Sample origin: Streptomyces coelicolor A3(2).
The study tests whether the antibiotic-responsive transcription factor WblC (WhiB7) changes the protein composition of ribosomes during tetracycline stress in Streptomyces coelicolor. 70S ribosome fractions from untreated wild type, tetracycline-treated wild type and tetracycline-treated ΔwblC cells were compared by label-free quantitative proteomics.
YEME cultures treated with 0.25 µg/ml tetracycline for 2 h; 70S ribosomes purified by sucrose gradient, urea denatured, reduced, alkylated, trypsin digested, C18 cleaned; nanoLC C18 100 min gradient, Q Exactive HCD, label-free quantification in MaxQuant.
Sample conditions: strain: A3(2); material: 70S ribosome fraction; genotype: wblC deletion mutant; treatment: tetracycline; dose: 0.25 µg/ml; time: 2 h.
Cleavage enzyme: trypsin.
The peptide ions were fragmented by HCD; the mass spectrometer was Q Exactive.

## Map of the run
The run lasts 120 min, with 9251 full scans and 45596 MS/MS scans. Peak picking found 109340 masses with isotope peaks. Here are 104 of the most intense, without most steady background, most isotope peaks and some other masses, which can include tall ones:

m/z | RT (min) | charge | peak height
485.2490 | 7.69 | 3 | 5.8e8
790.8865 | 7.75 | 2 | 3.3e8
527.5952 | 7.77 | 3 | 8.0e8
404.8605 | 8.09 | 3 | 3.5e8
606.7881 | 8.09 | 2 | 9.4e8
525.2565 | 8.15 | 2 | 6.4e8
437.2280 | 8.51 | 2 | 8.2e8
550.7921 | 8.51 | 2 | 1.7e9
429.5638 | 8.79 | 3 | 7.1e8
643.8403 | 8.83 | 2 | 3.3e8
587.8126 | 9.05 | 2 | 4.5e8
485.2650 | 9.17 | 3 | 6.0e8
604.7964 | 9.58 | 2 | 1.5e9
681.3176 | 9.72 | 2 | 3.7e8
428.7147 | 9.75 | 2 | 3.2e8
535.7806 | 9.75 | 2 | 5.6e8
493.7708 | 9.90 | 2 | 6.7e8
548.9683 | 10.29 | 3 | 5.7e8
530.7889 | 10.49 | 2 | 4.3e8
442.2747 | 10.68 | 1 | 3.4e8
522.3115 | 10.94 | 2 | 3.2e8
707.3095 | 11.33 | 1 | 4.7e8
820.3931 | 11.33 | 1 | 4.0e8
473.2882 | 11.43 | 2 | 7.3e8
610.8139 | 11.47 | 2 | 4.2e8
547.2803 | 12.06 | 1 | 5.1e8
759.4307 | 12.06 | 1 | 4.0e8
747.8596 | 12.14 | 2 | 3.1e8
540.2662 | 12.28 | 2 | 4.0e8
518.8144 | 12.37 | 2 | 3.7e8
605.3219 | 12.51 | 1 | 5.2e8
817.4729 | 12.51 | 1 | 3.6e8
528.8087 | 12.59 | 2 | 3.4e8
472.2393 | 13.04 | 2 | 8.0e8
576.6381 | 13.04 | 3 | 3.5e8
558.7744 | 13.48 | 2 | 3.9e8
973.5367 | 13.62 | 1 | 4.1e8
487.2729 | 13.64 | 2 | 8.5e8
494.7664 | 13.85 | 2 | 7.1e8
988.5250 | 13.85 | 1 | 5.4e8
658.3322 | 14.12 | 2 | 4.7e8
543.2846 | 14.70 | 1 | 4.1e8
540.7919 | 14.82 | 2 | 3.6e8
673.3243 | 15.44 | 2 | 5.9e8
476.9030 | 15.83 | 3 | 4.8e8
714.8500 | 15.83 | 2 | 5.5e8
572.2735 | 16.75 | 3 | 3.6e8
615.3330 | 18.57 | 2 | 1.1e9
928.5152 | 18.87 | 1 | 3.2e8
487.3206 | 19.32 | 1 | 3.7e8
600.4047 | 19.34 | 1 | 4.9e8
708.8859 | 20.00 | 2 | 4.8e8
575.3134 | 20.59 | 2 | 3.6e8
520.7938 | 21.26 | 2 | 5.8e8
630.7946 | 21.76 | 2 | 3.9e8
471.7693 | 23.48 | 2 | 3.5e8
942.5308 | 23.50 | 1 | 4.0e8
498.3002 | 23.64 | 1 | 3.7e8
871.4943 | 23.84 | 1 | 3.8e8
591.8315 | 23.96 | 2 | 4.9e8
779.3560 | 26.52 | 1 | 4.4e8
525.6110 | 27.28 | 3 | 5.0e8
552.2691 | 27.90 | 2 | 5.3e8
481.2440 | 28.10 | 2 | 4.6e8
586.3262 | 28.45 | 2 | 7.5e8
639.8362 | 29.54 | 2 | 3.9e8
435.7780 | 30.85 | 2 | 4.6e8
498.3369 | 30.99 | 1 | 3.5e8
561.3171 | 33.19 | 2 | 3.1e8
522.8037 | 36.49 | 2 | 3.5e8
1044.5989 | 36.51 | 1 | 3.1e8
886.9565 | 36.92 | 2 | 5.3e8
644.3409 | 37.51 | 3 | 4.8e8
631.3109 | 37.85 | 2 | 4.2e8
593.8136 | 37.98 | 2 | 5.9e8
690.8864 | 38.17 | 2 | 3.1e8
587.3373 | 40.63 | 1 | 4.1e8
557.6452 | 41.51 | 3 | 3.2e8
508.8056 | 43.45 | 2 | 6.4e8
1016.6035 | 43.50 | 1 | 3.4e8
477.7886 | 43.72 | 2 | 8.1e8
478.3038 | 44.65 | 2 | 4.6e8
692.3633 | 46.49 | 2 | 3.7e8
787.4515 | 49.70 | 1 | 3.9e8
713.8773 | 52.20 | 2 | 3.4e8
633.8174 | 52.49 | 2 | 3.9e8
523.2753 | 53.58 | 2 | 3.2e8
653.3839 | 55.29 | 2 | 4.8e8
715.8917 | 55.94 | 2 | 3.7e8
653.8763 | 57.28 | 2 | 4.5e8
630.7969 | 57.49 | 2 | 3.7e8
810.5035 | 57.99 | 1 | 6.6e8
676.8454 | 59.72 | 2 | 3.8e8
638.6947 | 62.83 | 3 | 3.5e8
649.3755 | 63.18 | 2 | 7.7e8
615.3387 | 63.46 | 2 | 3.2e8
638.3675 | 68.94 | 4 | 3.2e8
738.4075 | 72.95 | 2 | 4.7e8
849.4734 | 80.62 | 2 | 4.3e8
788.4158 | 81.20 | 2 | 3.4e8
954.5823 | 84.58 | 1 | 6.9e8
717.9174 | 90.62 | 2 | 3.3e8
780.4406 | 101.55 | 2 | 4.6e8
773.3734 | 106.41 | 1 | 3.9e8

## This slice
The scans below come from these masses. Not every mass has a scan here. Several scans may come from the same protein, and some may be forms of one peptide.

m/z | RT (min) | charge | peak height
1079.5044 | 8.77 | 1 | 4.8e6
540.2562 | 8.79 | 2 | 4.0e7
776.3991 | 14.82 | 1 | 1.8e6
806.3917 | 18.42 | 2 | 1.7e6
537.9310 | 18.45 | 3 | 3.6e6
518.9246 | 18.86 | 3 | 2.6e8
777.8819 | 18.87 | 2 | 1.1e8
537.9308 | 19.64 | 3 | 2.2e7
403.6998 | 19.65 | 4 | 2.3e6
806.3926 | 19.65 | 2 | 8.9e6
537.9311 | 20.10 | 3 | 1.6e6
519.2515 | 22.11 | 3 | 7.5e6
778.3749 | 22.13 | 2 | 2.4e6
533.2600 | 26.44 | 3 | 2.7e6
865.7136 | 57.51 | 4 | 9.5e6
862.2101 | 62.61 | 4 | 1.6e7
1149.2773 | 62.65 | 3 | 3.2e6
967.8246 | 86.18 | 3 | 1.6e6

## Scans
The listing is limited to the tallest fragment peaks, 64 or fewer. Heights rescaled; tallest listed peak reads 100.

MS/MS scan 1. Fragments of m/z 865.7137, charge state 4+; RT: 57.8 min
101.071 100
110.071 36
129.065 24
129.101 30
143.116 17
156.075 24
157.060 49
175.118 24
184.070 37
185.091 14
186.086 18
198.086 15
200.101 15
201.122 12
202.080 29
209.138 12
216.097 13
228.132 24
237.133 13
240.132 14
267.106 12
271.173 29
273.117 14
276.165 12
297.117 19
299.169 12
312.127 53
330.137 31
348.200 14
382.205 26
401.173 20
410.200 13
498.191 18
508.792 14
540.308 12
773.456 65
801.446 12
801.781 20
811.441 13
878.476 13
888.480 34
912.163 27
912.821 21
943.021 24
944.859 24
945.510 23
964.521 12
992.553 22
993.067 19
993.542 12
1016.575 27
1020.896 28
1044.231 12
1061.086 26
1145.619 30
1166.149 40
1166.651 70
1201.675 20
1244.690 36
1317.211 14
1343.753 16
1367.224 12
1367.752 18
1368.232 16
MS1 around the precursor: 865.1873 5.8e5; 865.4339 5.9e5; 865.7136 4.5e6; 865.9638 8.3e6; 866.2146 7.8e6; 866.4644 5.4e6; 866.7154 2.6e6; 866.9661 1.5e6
Assignments:
175.118  y1 +R
276.165  y2 +T
773.456  y7
888.480  y8 +D
1016.575  y9 +K
508.792  y9++
1145.619  y10 +E
1244.690  y11 +V
1343.753  y12 +V
943.021  y17++
992.553  y18++ +V
1061.086  y19++ +H
1166.149  y21++ +PI
1201.675  y22++ +A
801.446  y22+++
1367.224  y25++ +TTE
944.859  y26+++ +V
1044.231  y30+++
202.080  b2 +(cam)-GS
330.137  b3 +Q
401.173  b4 +A
184.070  b2-H2O
312.127  b3-H2O
498.191  b6-NH3
129.065  internal-AG
186.086  internal-AGG
198.086  internal-SQ-H2O
200.101  internal-QA
201.122  internal-VT
209.138  internal-HV-CO
216.097  internal-SQ
228.132  internal-VQ
237.133  internal-HV
299.169  internal-AGGI
348.200  internal-PIH
101.071  Imm-Q
110.071  Imm-H
801.781  y22+++ isotope
1166.651  y21++ isotope
Leading candidate: (cam)-GSQAGGIVTTEAPIHVSNVQLVVEKDGNKVVTR
Posterior probability: 65%
Other possibilities: none close
From: Large ribosomal subunit protein uL24 (rplX, Q9L0C9), if the peptide is right

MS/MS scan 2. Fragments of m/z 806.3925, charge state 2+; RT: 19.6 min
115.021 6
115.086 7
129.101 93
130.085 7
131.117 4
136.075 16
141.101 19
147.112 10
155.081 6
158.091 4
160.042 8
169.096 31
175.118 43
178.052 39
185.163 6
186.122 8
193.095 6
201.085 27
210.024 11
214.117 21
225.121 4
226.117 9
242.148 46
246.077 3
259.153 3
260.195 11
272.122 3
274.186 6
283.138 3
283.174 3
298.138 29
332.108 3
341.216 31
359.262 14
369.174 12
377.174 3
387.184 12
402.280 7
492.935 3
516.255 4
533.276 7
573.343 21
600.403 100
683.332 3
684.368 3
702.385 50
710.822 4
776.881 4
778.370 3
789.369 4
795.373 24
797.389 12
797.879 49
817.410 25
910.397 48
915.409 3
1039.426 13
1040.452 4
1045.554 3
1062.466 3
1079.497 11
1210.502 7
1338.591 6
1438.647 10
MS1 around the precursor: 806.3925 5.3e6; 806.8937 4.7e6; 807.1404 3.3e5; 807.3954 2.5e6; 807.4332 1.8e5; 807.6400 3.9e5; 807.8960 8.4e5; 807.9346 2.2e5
Assignments:
175.118  y1 +R
274.186  y2 +V
402.280  y3 +K
573.343  y5 +GN
702.385  y6 +E
817.410  y7 +D
1079.497  y9 +FD
214.117  b2 +(cam)-VG
377.174  b3 +Y
533.276  b4 +R
795.373  b6 +FD
910.397  b7 +D
1210.502  b10 +EGN
1338.591  b11 +K
158.091  y1-NH3
684.368  y6-H2O
915.409  y8-NH3
1062.466  y9-NH3
1438.647  y12-NH3
516.255  b4-NH3
710.822  b12-NH3++
129.101  a1
186.122  a2
797.389  parent-H2O++
797.879  parent-NH3++
136.075  Imm-Y
Leading candidate: (cam)-VGYRFDDEGNKVR
Posterior probability: 75%
Other possibilities: none close
From: Large ribosomal subunit protein uL24 (rplX, Q9L0C9), if the peptide is right

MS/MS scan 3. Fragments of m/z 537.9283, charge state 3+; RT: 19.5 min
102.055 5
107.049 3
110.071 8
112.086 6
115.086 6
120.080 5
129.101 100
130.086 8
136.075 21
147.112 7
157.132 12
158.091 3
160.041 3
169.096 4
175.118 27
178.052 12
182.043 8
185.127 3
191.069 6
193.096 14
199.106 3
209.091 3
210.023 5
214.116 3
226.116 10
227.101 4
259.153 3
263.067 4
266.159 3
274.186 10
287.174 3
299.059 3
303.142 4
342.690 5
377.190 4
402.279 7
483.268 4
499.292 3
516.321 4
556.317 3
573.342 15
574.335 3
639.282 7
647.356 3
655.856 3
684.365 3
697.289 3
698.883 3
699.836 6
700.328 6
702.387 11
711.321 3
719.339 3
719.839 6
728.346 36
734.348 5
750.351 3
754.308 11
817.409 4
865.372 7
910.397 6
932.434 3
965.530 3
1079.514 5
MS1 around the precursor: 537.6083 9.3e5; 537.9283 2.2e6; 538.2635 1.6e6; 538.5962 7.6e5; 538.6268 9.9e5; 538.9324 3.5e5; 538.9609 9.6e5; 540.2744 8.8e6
Assignments:
175.118  y1 +R
274.186  y2 +V
402.279  y3 +K
516.321  y4 +N
573.342  y5 +G
287.174  y5++
702.387  y6 +E
817.409  y7 +D
932.434  y8 +D
699.836  y11++ +YRF
728.346  y12++ +G
214.116  b2 +(cam)-VG
910.397  b7
719.339  b12++
158.091  y1-NH3
499.292  y4-NH3
556.317  y5-NH3
342.690  y6-H2O++
719.839  y12-NH3++
129.101  a1
377.190  internal-GYR
102.055  Imm-E
112.086  Imm-R-NH3
120.080  Imm-F
136.075  Imm-Y
Leading candidate: (cam)-VGYRFDDEGNKVR
Posterior probability: 90%
Other possibilities: none close
From: Large ribosomal subunit protein uL24 (rplX, Q9L0C9)

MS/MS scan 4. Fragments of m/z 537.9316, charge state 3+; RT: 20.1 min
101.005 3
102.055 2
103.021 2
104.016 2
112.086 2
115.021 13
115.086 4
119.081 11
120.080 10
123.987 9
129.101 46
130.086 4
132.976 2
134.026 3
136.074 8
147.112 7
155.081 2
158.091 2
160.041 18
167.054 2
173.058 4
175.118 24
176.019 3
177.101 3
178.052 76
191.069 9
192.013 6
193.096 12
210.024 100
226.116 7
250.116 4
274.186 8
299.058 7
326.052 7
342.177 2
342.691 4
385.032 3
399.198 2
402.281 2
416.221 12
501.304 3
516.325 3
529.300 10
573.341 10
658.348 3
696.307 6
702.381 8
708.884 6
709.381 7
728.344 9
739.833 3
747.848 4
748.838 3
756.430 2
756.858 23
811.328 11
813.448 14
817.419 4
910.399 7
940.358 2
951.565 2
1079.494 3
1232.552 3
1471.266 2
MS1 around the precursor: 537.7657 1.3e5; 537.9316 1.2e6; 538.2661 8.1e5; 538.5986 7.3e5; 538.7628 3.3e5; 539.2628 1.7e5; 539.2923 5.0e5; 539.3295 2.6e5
Assignments:
175.118  y1 +R
274.186  y2 +V
402.281  y3 +K
516.325  y4 +N
573.341  y5 +G
702.381  y6 +E
817.419  y7 +D
1079.494  y9 +FD
728.344  y12++ +GYR
910.399  b7
158.091  y1-NH3
342.691  y6-H2O++
129.101  a1
102.055  Imm-E
112.086  Imm-R-NH3
120.080  Imm-F
136.074  Imm-Y
Leading candidate: (cam)-VGYRFDDEGNKVR
Posterior probability: 40%
Other possibilities: VGYRFD(cam)DEGNKVR (25%); VGYRFDD(cam)EGNKVR (5%)
Localization is not certain.
From: Large ribosomal subunit protein uL24 (rplX, Q9L0C9), if the peptide is right

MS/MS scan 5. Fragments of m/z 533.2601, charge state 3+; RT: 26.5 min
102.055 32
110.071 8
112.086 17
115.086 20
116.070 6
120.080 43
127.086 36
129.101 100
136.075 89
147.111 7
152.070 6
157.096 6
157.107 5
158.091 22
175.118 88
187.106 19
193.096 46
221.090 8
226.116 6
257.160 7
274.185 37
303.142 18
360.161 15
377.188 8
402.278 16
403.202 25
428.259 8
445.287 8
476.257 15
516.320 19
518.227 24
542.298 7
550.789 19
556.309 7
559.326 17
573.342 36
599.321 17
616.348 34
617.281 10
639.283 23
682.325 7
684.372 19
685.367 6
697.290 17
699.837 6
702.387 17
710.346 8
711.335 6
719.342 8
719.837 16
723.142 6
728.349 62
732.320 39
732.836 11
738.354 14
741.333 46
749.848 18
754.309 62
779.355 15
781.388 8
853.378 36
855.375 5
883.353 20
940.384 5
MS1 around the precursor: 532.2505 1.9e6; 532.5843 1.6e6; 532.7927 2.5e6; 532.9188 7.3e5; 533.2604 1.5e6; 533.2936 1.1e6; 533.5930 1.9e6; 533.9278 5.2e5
Compared with scan 3, the neutral mass is about 14.00 Da lighter. The peaks in common include scan 3's y1 and y2. Moved by the same mass: scan 3's y5 to 559.326 (y4 here).
Assignments:
175.118  y1 +R
274.185  y2 +V
445.287  y3 +K(carb)
559.326  y4 +N
616.348  y5 +G
749.848  y12++
157.096  b2 +VG
476.257  b4 +YR
738.354  b6 +FD
853.378  b7 +D
157.107  y1-H2O
158.091  y1-NH3
257.160  y2-NH3
428.259  y3-NH3
542.298  y4-NH3
599.321  y5-NH3
741.333  y12-NH3++
129.101  a2
193.096  internal-GY-CO
221.090  internal-GY
377.188  internal-GYR
102.055  Imm-E
112.086  Imm-R-NH3
120.080  Imm-F
136.075  Imm-Y
Leading candidate: VGYRFDDEGNK(carb)VR
Posterior probability: 70%
Other possibilities: (carb)-VGYRFDDEGNKVR (15%)
Localization is not certain.
From: Large ribosomal subunit protein uL24 (rplX, Q9L0C9)

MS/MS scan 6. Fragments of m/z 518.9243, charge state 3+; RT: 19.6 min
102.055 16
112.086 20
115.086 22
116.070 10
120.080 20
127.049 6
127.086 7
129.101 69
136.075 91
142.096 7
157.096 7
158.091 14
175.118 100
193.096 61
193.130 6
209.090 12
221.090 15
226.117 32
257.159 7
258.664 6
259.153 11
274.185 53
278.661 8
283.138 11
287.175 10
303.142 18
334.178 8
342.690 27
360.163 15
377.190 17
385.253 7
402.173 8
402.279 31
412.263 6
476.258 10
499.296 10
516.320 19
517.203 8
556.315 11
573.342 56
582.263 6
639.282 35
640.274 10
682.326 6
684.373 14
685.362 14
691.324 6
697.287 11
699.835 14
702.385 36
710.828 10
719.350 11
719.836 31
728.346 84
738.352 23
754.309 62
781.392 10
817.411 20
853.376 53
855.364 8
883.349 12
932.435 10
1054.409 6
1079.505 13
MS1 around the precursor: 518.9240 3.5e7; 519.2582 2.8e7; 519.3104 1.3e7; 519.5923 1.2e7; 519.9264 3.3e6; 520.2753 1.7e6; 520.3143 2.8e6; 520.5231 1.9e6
Compared with scan 3, this peptide measures about 57.01 Da lighter. The peaks in common include scan 3's y4, y5, y5++, y6, y7, y8, y11++ and y12++. Moved by the same mass: scan 3's b7 to 853.376.
Assignments:
175.118  y1 +R
274.185  y2 +V
402.279  y3 +K
516.320  y4 +N
258.664  y4++
573.342  y5 +G
287.175  y5++
702.385  y6 +E
817.411  y7 +D
932.435  y8 +D
1079.505  y9 +F
699.835  y11++ +YR
728.346  y12++ +G
157.096  b2 +VG
476.258  b4 +YR
738.352  b6 +FD
853.376  b7 +D
158.091  y1-NH3
257.159  y2-NH3
385.253  y3-NH3
193.130  y3-NH3++
499.296  y4-NH3
556.315  y5-NH3
278.661  y5-NH3++
684.373  y6-H2O
685.362  y6-NH3
342.690  y6-H2O++
691.324  y11-NH3++
719.836  y12-NH3++
129.101  a2
193.096  internal-GY-CO
221.090  internal-GY
377.190  internal-GYR
582.263  internal-YRFD
102.055  Imm-E
112.086  Imm-R-NH3
120.080  Imm-F
136.075  Imm-Y
Leading candidate: VGYRFDDEGNKVR
Posterior probability: 99%
Other possibilities: none close
From: Large ribosomal subunit protein uL24 (rplX, Q9L0C9)

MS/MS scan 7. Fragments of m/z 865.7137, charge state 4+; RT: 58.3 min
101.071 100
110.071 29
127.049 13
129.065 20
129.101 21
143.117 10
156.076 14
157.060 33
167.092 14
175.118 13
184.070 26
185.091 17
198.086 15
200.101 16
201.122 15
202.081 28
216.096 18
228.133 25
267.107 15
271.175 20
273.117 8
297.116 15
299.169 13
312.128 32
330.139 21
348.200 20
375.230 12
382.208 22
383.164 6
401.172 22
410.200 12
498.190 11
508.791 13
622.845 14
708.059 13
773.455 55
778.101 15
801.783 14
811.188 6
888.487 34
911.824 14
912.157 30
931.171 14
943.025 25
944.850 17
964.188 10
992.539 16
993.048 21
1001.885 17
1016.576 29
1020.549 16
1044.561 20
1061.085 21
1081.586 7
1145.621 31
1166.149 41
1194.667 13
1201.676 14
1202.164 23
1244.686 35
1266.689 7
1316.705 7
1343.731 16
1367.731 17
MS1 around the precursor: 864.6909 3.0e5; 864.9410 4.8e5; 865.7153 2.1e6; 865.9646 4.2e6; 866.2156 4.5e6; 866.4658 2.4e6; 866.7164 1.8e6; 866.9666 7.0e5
Assignments:
175.118  y1 +R
375.230  y3 +VT
773.455  y7
888.487  y8 +D
1016.576  y9 +K
508.791  y9++
1145.621  y10 +E
1244.686  y11 +V
622.845  y11++
1343.731  y12 +V
943.025  y17++
992.539  y18++ +V
1061.085  y19++ +H
1166.149  y21++ +PI
1201.676  y22++ +A
1316.705  y24++ +TE
911.824  y25+++ +T
944.850  y26+++ +V
1020.549  y29+++ +GGI
202.081  b2 +(cam)-GS
330.139  b3 +Q
401.172  b4 +A
184.070  b2-H2O
312.128  b3-H2O
383.164  b4-H2O
498.190  b6-NH3
129.065  internal-AG
198.086  internal-SQ-H2O
200.101  internal-QA
201.122  internal-VT
216.096  internal-SQ
228.133  internal-VQ
299.169  internal-AGGI
348.200  internal-PIH
101.071  Imm-Q
110.071  Imm-H
912.157  y25+++ isotope
993.048  y18++ isotope
Leading candidate: (cam)-GSQAGGIVTTEAPIHVSNVQLVVEKDGNKVVTR
Posterior probability: 65%
Other possibilities: none close
From: Large ribosomal subunit protein uL24 (rplX, Q9L0C9), if the peptide is right

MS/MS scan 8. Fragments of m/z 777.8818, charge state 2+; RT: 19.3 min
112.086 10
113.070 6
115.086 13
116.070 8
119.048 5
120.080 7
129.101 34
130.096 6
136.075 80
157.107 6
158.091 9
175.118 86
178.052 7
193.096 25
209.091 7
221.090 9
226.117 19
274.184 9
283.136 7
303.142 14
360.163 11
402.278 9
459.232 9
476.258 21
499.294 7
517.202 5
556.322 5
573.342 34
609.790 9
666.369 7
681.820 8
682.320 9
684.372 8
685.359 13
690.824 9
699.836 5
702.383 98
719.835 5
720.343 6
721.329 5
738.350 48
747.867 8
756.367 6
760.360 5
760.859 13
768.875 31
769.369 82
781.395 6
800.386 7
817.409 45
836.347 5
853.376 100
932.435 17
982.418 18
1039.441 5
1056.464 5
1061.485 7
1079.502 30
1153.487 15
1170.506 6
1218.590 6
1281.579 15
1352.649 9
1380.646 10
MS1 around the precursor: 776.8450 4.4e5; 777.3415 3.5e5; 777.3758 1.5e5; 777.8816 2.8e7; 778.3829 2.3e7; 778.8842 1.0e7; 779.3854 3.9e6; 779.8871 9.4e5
Same neutral mass as scan 6, at another charge and at about the same time. The peaks in common include that scan's y2, y3, y5, y6, y7, y8, y9 and y11++.
Assignments:
175.118  y1 +R
274.184  y2 +V
402.278  y3 +K
573.342  y5 +GN
702.383  y6 +E
817.409  y7 +D
932.435  y8 +D
1079.502  y9 +F
699.836  y11++ +YR
476.258  b4
738.350  b6 +FD
853.376  b7 +D
982.418  b8 +E
1039.441  b9 +G
1153.487  b10 +N
1281.579  b11 +K
1380.646  b12 +V
690.824  b12++
157.107  y1-H2O
158.091  y1-NH3
499.294  y4-NH3
684.372  y6-H2O
685.359  y6-NH3
800.386  y7-NH3
1061.485  y9-H2O
609.790  y10-NH3++
719.835  y12-NH3++
459.232  b4-NH3
720.343  b6-H2O
721.329  b6-NH3
836.347  b7-NH3
681.820  b12-H2O++
129.101  a2
1352.649  a12
768.875  parent-H2O++
769.369  parent-NH3++
193.096  internal-GY-CO
221.090  internal-GY
112.086  Imm-R-NH3
120.080  Imm-F
136.075  Imm-Y
682.320  b12-H2O++ isotope
Leading candidate: VGYRFDDEGNKVR
Posterior probability: 99%
Other possibilities: none close
From: Large ribosomal subunit protein uL24 (rplX, Q9L0C9)

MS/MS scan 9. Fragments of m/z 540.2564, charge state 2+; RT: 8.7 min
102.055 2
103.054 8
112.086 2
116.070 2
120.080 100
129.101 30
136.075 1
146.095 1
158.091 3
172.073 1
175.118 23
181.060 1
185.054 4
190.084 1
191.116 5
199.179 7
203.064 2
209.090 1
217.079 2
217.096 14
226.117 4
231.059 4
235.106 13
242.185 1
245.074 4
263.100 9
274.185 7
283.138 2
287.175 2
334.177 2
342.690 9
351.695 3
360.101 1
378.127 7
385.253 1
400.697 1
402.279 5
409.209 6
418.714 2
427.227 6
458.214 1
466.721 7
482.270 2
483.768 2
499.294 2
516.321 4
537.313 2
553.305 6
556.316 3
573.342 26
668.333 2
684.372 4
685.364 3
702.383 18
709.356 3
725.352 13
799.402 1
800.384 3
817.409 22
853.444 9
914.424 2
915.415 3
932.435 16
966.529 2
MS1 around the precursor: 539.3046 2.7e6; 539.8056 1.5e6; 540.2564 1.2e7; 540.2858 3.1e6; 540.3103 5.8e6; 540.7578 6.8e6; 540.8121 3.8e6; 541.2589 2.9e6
Relative to scan 8, this peptide measures about 475.25 Da lighter. Recurring here: that scan's y1, y2, y3, y5, y6, y7 and y8. Shifted by that mass: that scan's b6 to 263.100 (b2 here), b7 to 378.127 (b3 here).
Assignments:
175.118  y1 +R
274.185  y2 +V
402.279  y3 +K
516.321  y4 +N
573.342  y5 +G
287.175  y5++
702.383  y6 +E
351.695  y6++
817.409  y7 +D
409.209  y7++
932.435  y8 +D
466.721  y8++
263.100  b2 +FD
378.127  b3 +D
158.091  y1-NH3
385.253  y3-NH3
499.294  y4-NH3
556.316  y5-NH3
684.372  y6-H2O
342.690  y6-H2O++
799.402  y7-H2O
800.384  y7-NH3
400.697  y7-NH3++
914.424  y8-H2O
915.415  y8-NH3
235.106  a2
203.064  internal-DD-CO
217.079  internal-DE-CO
231.059  internal-DD
245.074  internal-DE
360.101  internal-DDE
102.055  Imm-E
112.086  Imm-R-NH3
120.080  Imm-F
Leading candidate: FDDEGNKVR
Posterior probability: 99%
Other possibilities: none close
From: Large ribosomal subunit protein uL24 (rplX, Q9L0C9)

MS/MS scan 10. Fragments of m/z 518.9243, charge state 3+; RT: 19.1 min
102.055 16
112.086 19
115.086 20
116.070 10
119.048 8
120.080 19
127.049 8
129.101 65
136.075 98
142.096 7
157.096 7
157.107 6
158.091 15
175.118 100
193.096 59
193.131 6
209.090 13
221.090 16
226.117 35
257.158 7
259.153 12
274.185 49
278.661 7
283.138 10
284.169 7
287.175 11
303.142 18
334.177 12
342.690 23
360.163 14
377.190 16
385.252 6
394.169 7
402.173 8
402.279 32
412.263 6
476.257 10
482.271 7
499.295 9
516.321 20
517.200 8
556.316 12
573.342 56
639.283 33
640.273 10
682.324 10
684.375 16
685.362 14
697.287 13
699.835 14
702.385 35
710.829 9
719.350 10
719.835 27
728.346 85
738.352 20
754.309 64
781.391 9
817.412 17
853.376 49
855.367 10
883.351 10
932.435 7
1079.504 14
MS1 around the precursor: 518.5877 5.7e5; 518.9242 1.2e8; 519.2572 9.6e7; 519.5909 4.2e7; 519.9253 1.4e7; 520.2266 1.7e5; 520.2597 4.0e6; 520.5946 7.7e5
Same precursor as scan 6. Recurring here: scan 6's y5, y5++, y6, y7, y8, y9, y11++ and y12++.
Assignments:
175.118  y1 +R
274.185  y2 +V
402.279  y3 +K
516.321  y4 +N
573.342  y5 +G
287.175  y5++
702.385  y6 +E
817.412  y7 +D
932.435  y8 +D
1079.504  y9 +F
699.835  y11++ +YR
728.346  y12++ +G
157.096  b2 +VG
476.257  b4 +YR
738.352  b6 +FD
853.376  b7 +D
157.107  y1-H2O
158.091  y1-NH3
257.158  y2-NH3
385.252  y3-NH3
193.131  y3-NH3++
499.295  y4-NH3
556.316  y5-NH3
278.661  y5-NH3++
684.375  y6-H2O
685.362  y6-NH3
342.690  y6-H2O++
719.835  y12-NH3++
129.101  a2
193.096  internal-GY-CO
221.090  internal-GY
377.190  internal-GYR
102.055  Imm-E
112.086  Imm-R-NH3
120.080  Imm-F
136.075  Imm-Y
Leading candidate: VGYRFDDEGNKVR
Posterior probability: 99%
Other possibilities: none close
From: Large ribosomal subunit protein uL24 (rplX, Q9L0C9)

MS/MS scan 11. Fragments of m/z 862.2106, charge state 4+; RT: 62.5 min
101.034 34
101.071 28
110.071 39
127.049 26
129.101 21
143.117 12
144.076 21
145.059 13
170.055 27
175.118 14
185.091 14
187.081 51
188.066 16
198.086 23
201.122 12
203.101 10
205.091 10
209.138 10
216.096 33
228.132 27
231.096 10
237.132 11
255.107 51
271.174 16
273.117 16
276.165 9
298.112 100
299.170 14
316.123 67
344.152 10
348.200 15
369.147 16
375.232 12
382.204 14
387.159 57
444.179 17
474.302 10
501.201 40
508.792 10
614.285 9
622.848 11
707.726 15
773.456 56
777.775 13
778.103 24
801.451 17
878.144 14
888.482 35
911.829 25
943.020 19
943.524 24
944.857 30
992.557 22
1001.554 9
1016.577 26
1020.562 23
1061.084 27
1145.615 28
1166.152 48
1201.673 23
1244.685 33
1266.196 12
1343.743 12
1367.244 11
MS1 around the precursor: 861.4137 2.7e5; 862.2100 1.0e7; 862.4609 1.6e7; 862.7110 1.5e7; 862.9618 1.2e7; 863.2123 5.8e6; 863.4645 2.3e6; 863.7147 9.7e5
Assignments:
175.118  y1 +R
276.165  y2 +T
375.232  y3 +V
474.302  y4 +V
773.456  y7 +GNK
888.482  y8 +D
1016.577  y9 +K
508.792  y9++
1145.615  y10 +E
1244.685  y11 +V
622.848  y11++
1343.743  y12 +V
943.020  y17++
992.557  y18++ +V
1061.084  y19++ +H
707.726  y19+++
1166.152  y21++ +PI
777.775  y21+++
1201.673  y22++ +A
801.451  y22+++
1266.196  y23++ +E
878.144  y24+++ +T
1367.244  y25++ +T
911.829  y25+++
944.857  y26+++ +V
1001.554  y28+++ +GI
1020.562  y29+++ +G
101.034  b1 +(carb)-G
188.066  b2 +S
316.123  b3 +Q
387.159  b4 +A
444.179  b5 +G
501.201  b6 +G
614.285  b7 +I
170.055  b2-H2O
298.112  b3-H2O
369.147  b4-H2O
185.091  internal-TT-H2O
198.086  internal-SQ-H2O
201.122  internal-VT
203.101  internal-TT
209.138  internal-HV-CO
216.096  internal-SQ
228.132  internal-VQ
231.096  internal-TE
237.132  internal-HV
299.170  internal-AGGI
344.152  internal-SQAG
348.200  internal-PIH
101.071  Imm-Q
110.071  Imm-H
778.103  y21+++ isotope
943.524  y17++ isotope
Leading candidate: (carb)-GSQAGGIVTTEAPIHVSNVQLVVEKDGNKVVTR
Posterior probability: 90%
Other possibilities: none close
From: Large ribosomal subunit protein uL24 (rplX, Q9L0C9)

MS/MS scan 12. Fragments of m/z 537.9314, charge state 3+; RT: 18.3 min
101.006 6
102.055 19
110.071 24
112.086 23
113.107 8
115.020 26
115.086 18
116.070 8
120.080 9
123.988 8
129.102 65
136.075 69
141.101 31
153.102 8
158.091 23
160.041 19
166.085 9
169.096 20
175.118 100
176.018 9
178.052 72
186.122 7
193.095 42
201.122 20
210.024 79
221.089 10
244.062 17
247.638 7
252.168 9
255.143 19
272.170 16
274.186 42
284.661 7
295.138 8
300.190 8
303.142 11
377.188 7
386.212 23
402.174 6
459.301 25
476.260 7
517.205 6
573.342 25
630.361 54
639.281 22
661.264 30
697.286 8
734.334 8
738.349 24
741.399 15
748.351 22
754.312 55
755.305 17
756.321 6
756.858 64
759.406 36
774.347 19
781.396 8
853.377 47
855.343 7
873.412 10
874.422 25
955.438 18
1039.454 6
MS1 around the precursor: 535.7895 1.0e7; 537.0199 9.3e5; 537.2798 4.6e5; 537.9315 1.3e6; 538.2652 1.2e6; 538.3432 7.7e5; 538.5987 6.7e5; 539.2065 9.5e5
Relative to scan 6, the neutral mass is about 57.02 Da heavier. Shared peaks include that scan's b4, b6, b7, y1 and y2. Moved by the same mass, divided by the ion's charge: that scan's y3 to 459.301, y4 to 573.342, y5 to 630.361, y6 to 759.406, y12++ to 756.858.
Assignments:
175.118  y1 +R
274.186  y2 +V
459.301  y3 +K(cam)
573.342  y4 +N
630.361  y5 +G
759.406  y6 +E
756.858  y12++
476.260  b4
738.349  b6 +FD
853.377  b7 +D
158.091  y1-NH3
741.399  y6-H2O
748.351  y12-NH3++
129.102  a2
193.095  internal-GY-CO
221.089  internal-GY
377.188  internal-GYR
102.055  Imm-E
112.086  Imm-R-NH3
120.080  Imm-F
136.075  Imm-Y
Leading candidate: VGYRFDDEGNK(cam)VR
Posterior probability: 90%
Other possibilities: none close
From: Large ribosomal subunit protein uL24 (rplX, Q9L0C9)

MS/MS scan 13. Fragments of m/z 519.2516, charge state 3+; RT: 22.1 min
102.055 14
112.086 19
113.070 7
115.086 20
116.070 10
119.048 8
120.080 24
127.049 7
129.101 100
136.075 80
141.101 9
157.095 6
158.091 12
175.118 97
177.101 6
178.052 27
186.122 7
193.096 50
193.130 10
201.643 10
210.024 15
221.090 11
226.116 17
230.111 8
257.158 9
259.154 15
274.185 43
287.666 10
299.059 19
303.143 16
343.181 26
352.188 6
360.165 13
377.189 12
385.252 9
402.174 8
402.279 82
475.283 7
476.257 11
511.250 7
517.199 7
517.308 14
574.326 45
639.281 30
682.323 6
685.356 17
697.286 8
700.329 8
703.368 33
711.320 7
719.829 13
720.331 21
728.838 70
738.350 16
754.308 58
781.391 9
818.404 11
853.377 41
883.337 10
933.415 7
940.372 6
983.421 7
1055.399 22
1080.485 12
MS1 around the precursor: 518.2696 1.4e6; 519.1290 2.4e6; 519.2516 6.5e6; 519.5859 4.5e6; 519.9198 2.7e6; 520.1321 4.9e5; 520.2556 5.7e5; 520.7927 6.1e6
Relative to scan 6, the neutral mass is about 0.98 Da heavier. Shared peaks include that scan's b2, b4, b6, b7, y1, y2 and y3. Shifted by that mass, divided by the ion's charge: scan 6's y4 to 517.308, y4++ to 259.154, y5 to 574.326, y5++ to 287.666, y6 to 703.368.
Assignments:
175.118  y1 +R
274.185  y2 +V
402.279  y3 +K
201.643  y3++
517.308  y4 +N(deam)
259.154  y4++
574.326  y5 +G
287.666  y5++
703.368  y6 +E
352.188  y6++
933.415  y8 +DD
1080.485  y9 +F
700.329  y11++ +YR
728.838  y12++ +G
157.095  b2 +VG
476.257  b4 +YR
738.350  b6 +FD
853.377  b7 +D
158.091  y1-NH3
257.158  y2-NH3
385.252  y3-NH3
193.130  y3-NH3++
685.356  y6-H2O
343.181  y6-H2O++
719.829  y12-H2O++
720.331  y12-NH3++
129.101  a2
193.096  internal-GY-CO
221.090  internal-GY
377.189  internal-GYR
102.055  Imm-E
112.086  Imm-R-NH3
120.080  Imm-F
136.075  Imm-Y
Leading candidate: VGYRFDDEGN(deam)KVR
Posterior probability: 99%
Other possibilities: none close
From: Large ribosomal subunit protein uL24 (rplX, Q9L0C9)

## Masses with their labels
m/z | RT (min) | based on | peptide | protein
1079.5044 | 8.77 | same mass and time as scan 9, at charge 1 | FDDEGNKVR | rplX
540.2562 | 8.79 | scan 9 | FDDEGNKVR | rplX
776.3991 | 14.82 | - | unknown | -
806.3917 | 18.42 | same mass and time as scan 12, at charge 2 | VGYRFDDEGNK(cam)VR | rplX
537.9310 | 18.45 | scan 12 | VGYRFDDEGNK(cam)VR | rplX
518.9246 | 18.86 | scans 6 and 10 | VGYRFDDEGNKVR | rplX
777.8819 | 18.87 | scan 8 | VGYRFDDEGNKVR | rplX
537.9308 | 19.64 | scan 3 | (cam)-VGYRFDDEGNKVR | rplX
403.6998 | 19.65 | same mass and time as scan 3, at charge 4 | (cam)-VGYRFDDEGNKVR | rplX
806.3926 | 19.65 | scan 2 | (cam)-VGYRFDDEGNKVR (uncertain) | rplX, if the peptide is right
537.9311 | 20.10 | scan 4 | (cam)-VGYRFDDEGNKVR (only a guess) | rplX, if the peptide is right
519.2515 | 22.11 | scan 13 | VGYRFDDEGN(deam)KVR | rplX
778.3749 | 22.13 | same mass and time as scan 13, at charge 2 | VGYRFDDEGN(deam)KVR | rplX
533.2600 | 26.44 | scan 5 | VGYRFDDEGNK(carb)VR (site uncertain) | rplX
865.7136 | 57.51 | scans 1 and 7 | (cam)-GSQAGGIVTTEAPIHVSNVQLVVEKDGNKVVTR (uncertain) | rplX, if the peptide is right
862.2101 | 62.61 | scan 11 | (carb)-GSQAGGIVTTEAPIHVSNVQLVVEKDGNKVVTR | rplX
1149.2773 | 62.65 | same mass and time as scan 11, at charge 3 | (carb)-GSQAGGIVTTEAPIHVSNVQLVVEKDGNKVVTR | rplX
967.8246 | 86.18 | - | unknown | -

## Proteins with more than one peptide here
- Scans 3, 5, 6, 8, 9, 10, 11, 12 and 13: 3 peptides of Large ribosomal subunit protein uL24 (rplX, Q9L0C9). These scans cover residues 53-98 of its 107 residues. Scans 1, 2, 4 and 7 may belong here too.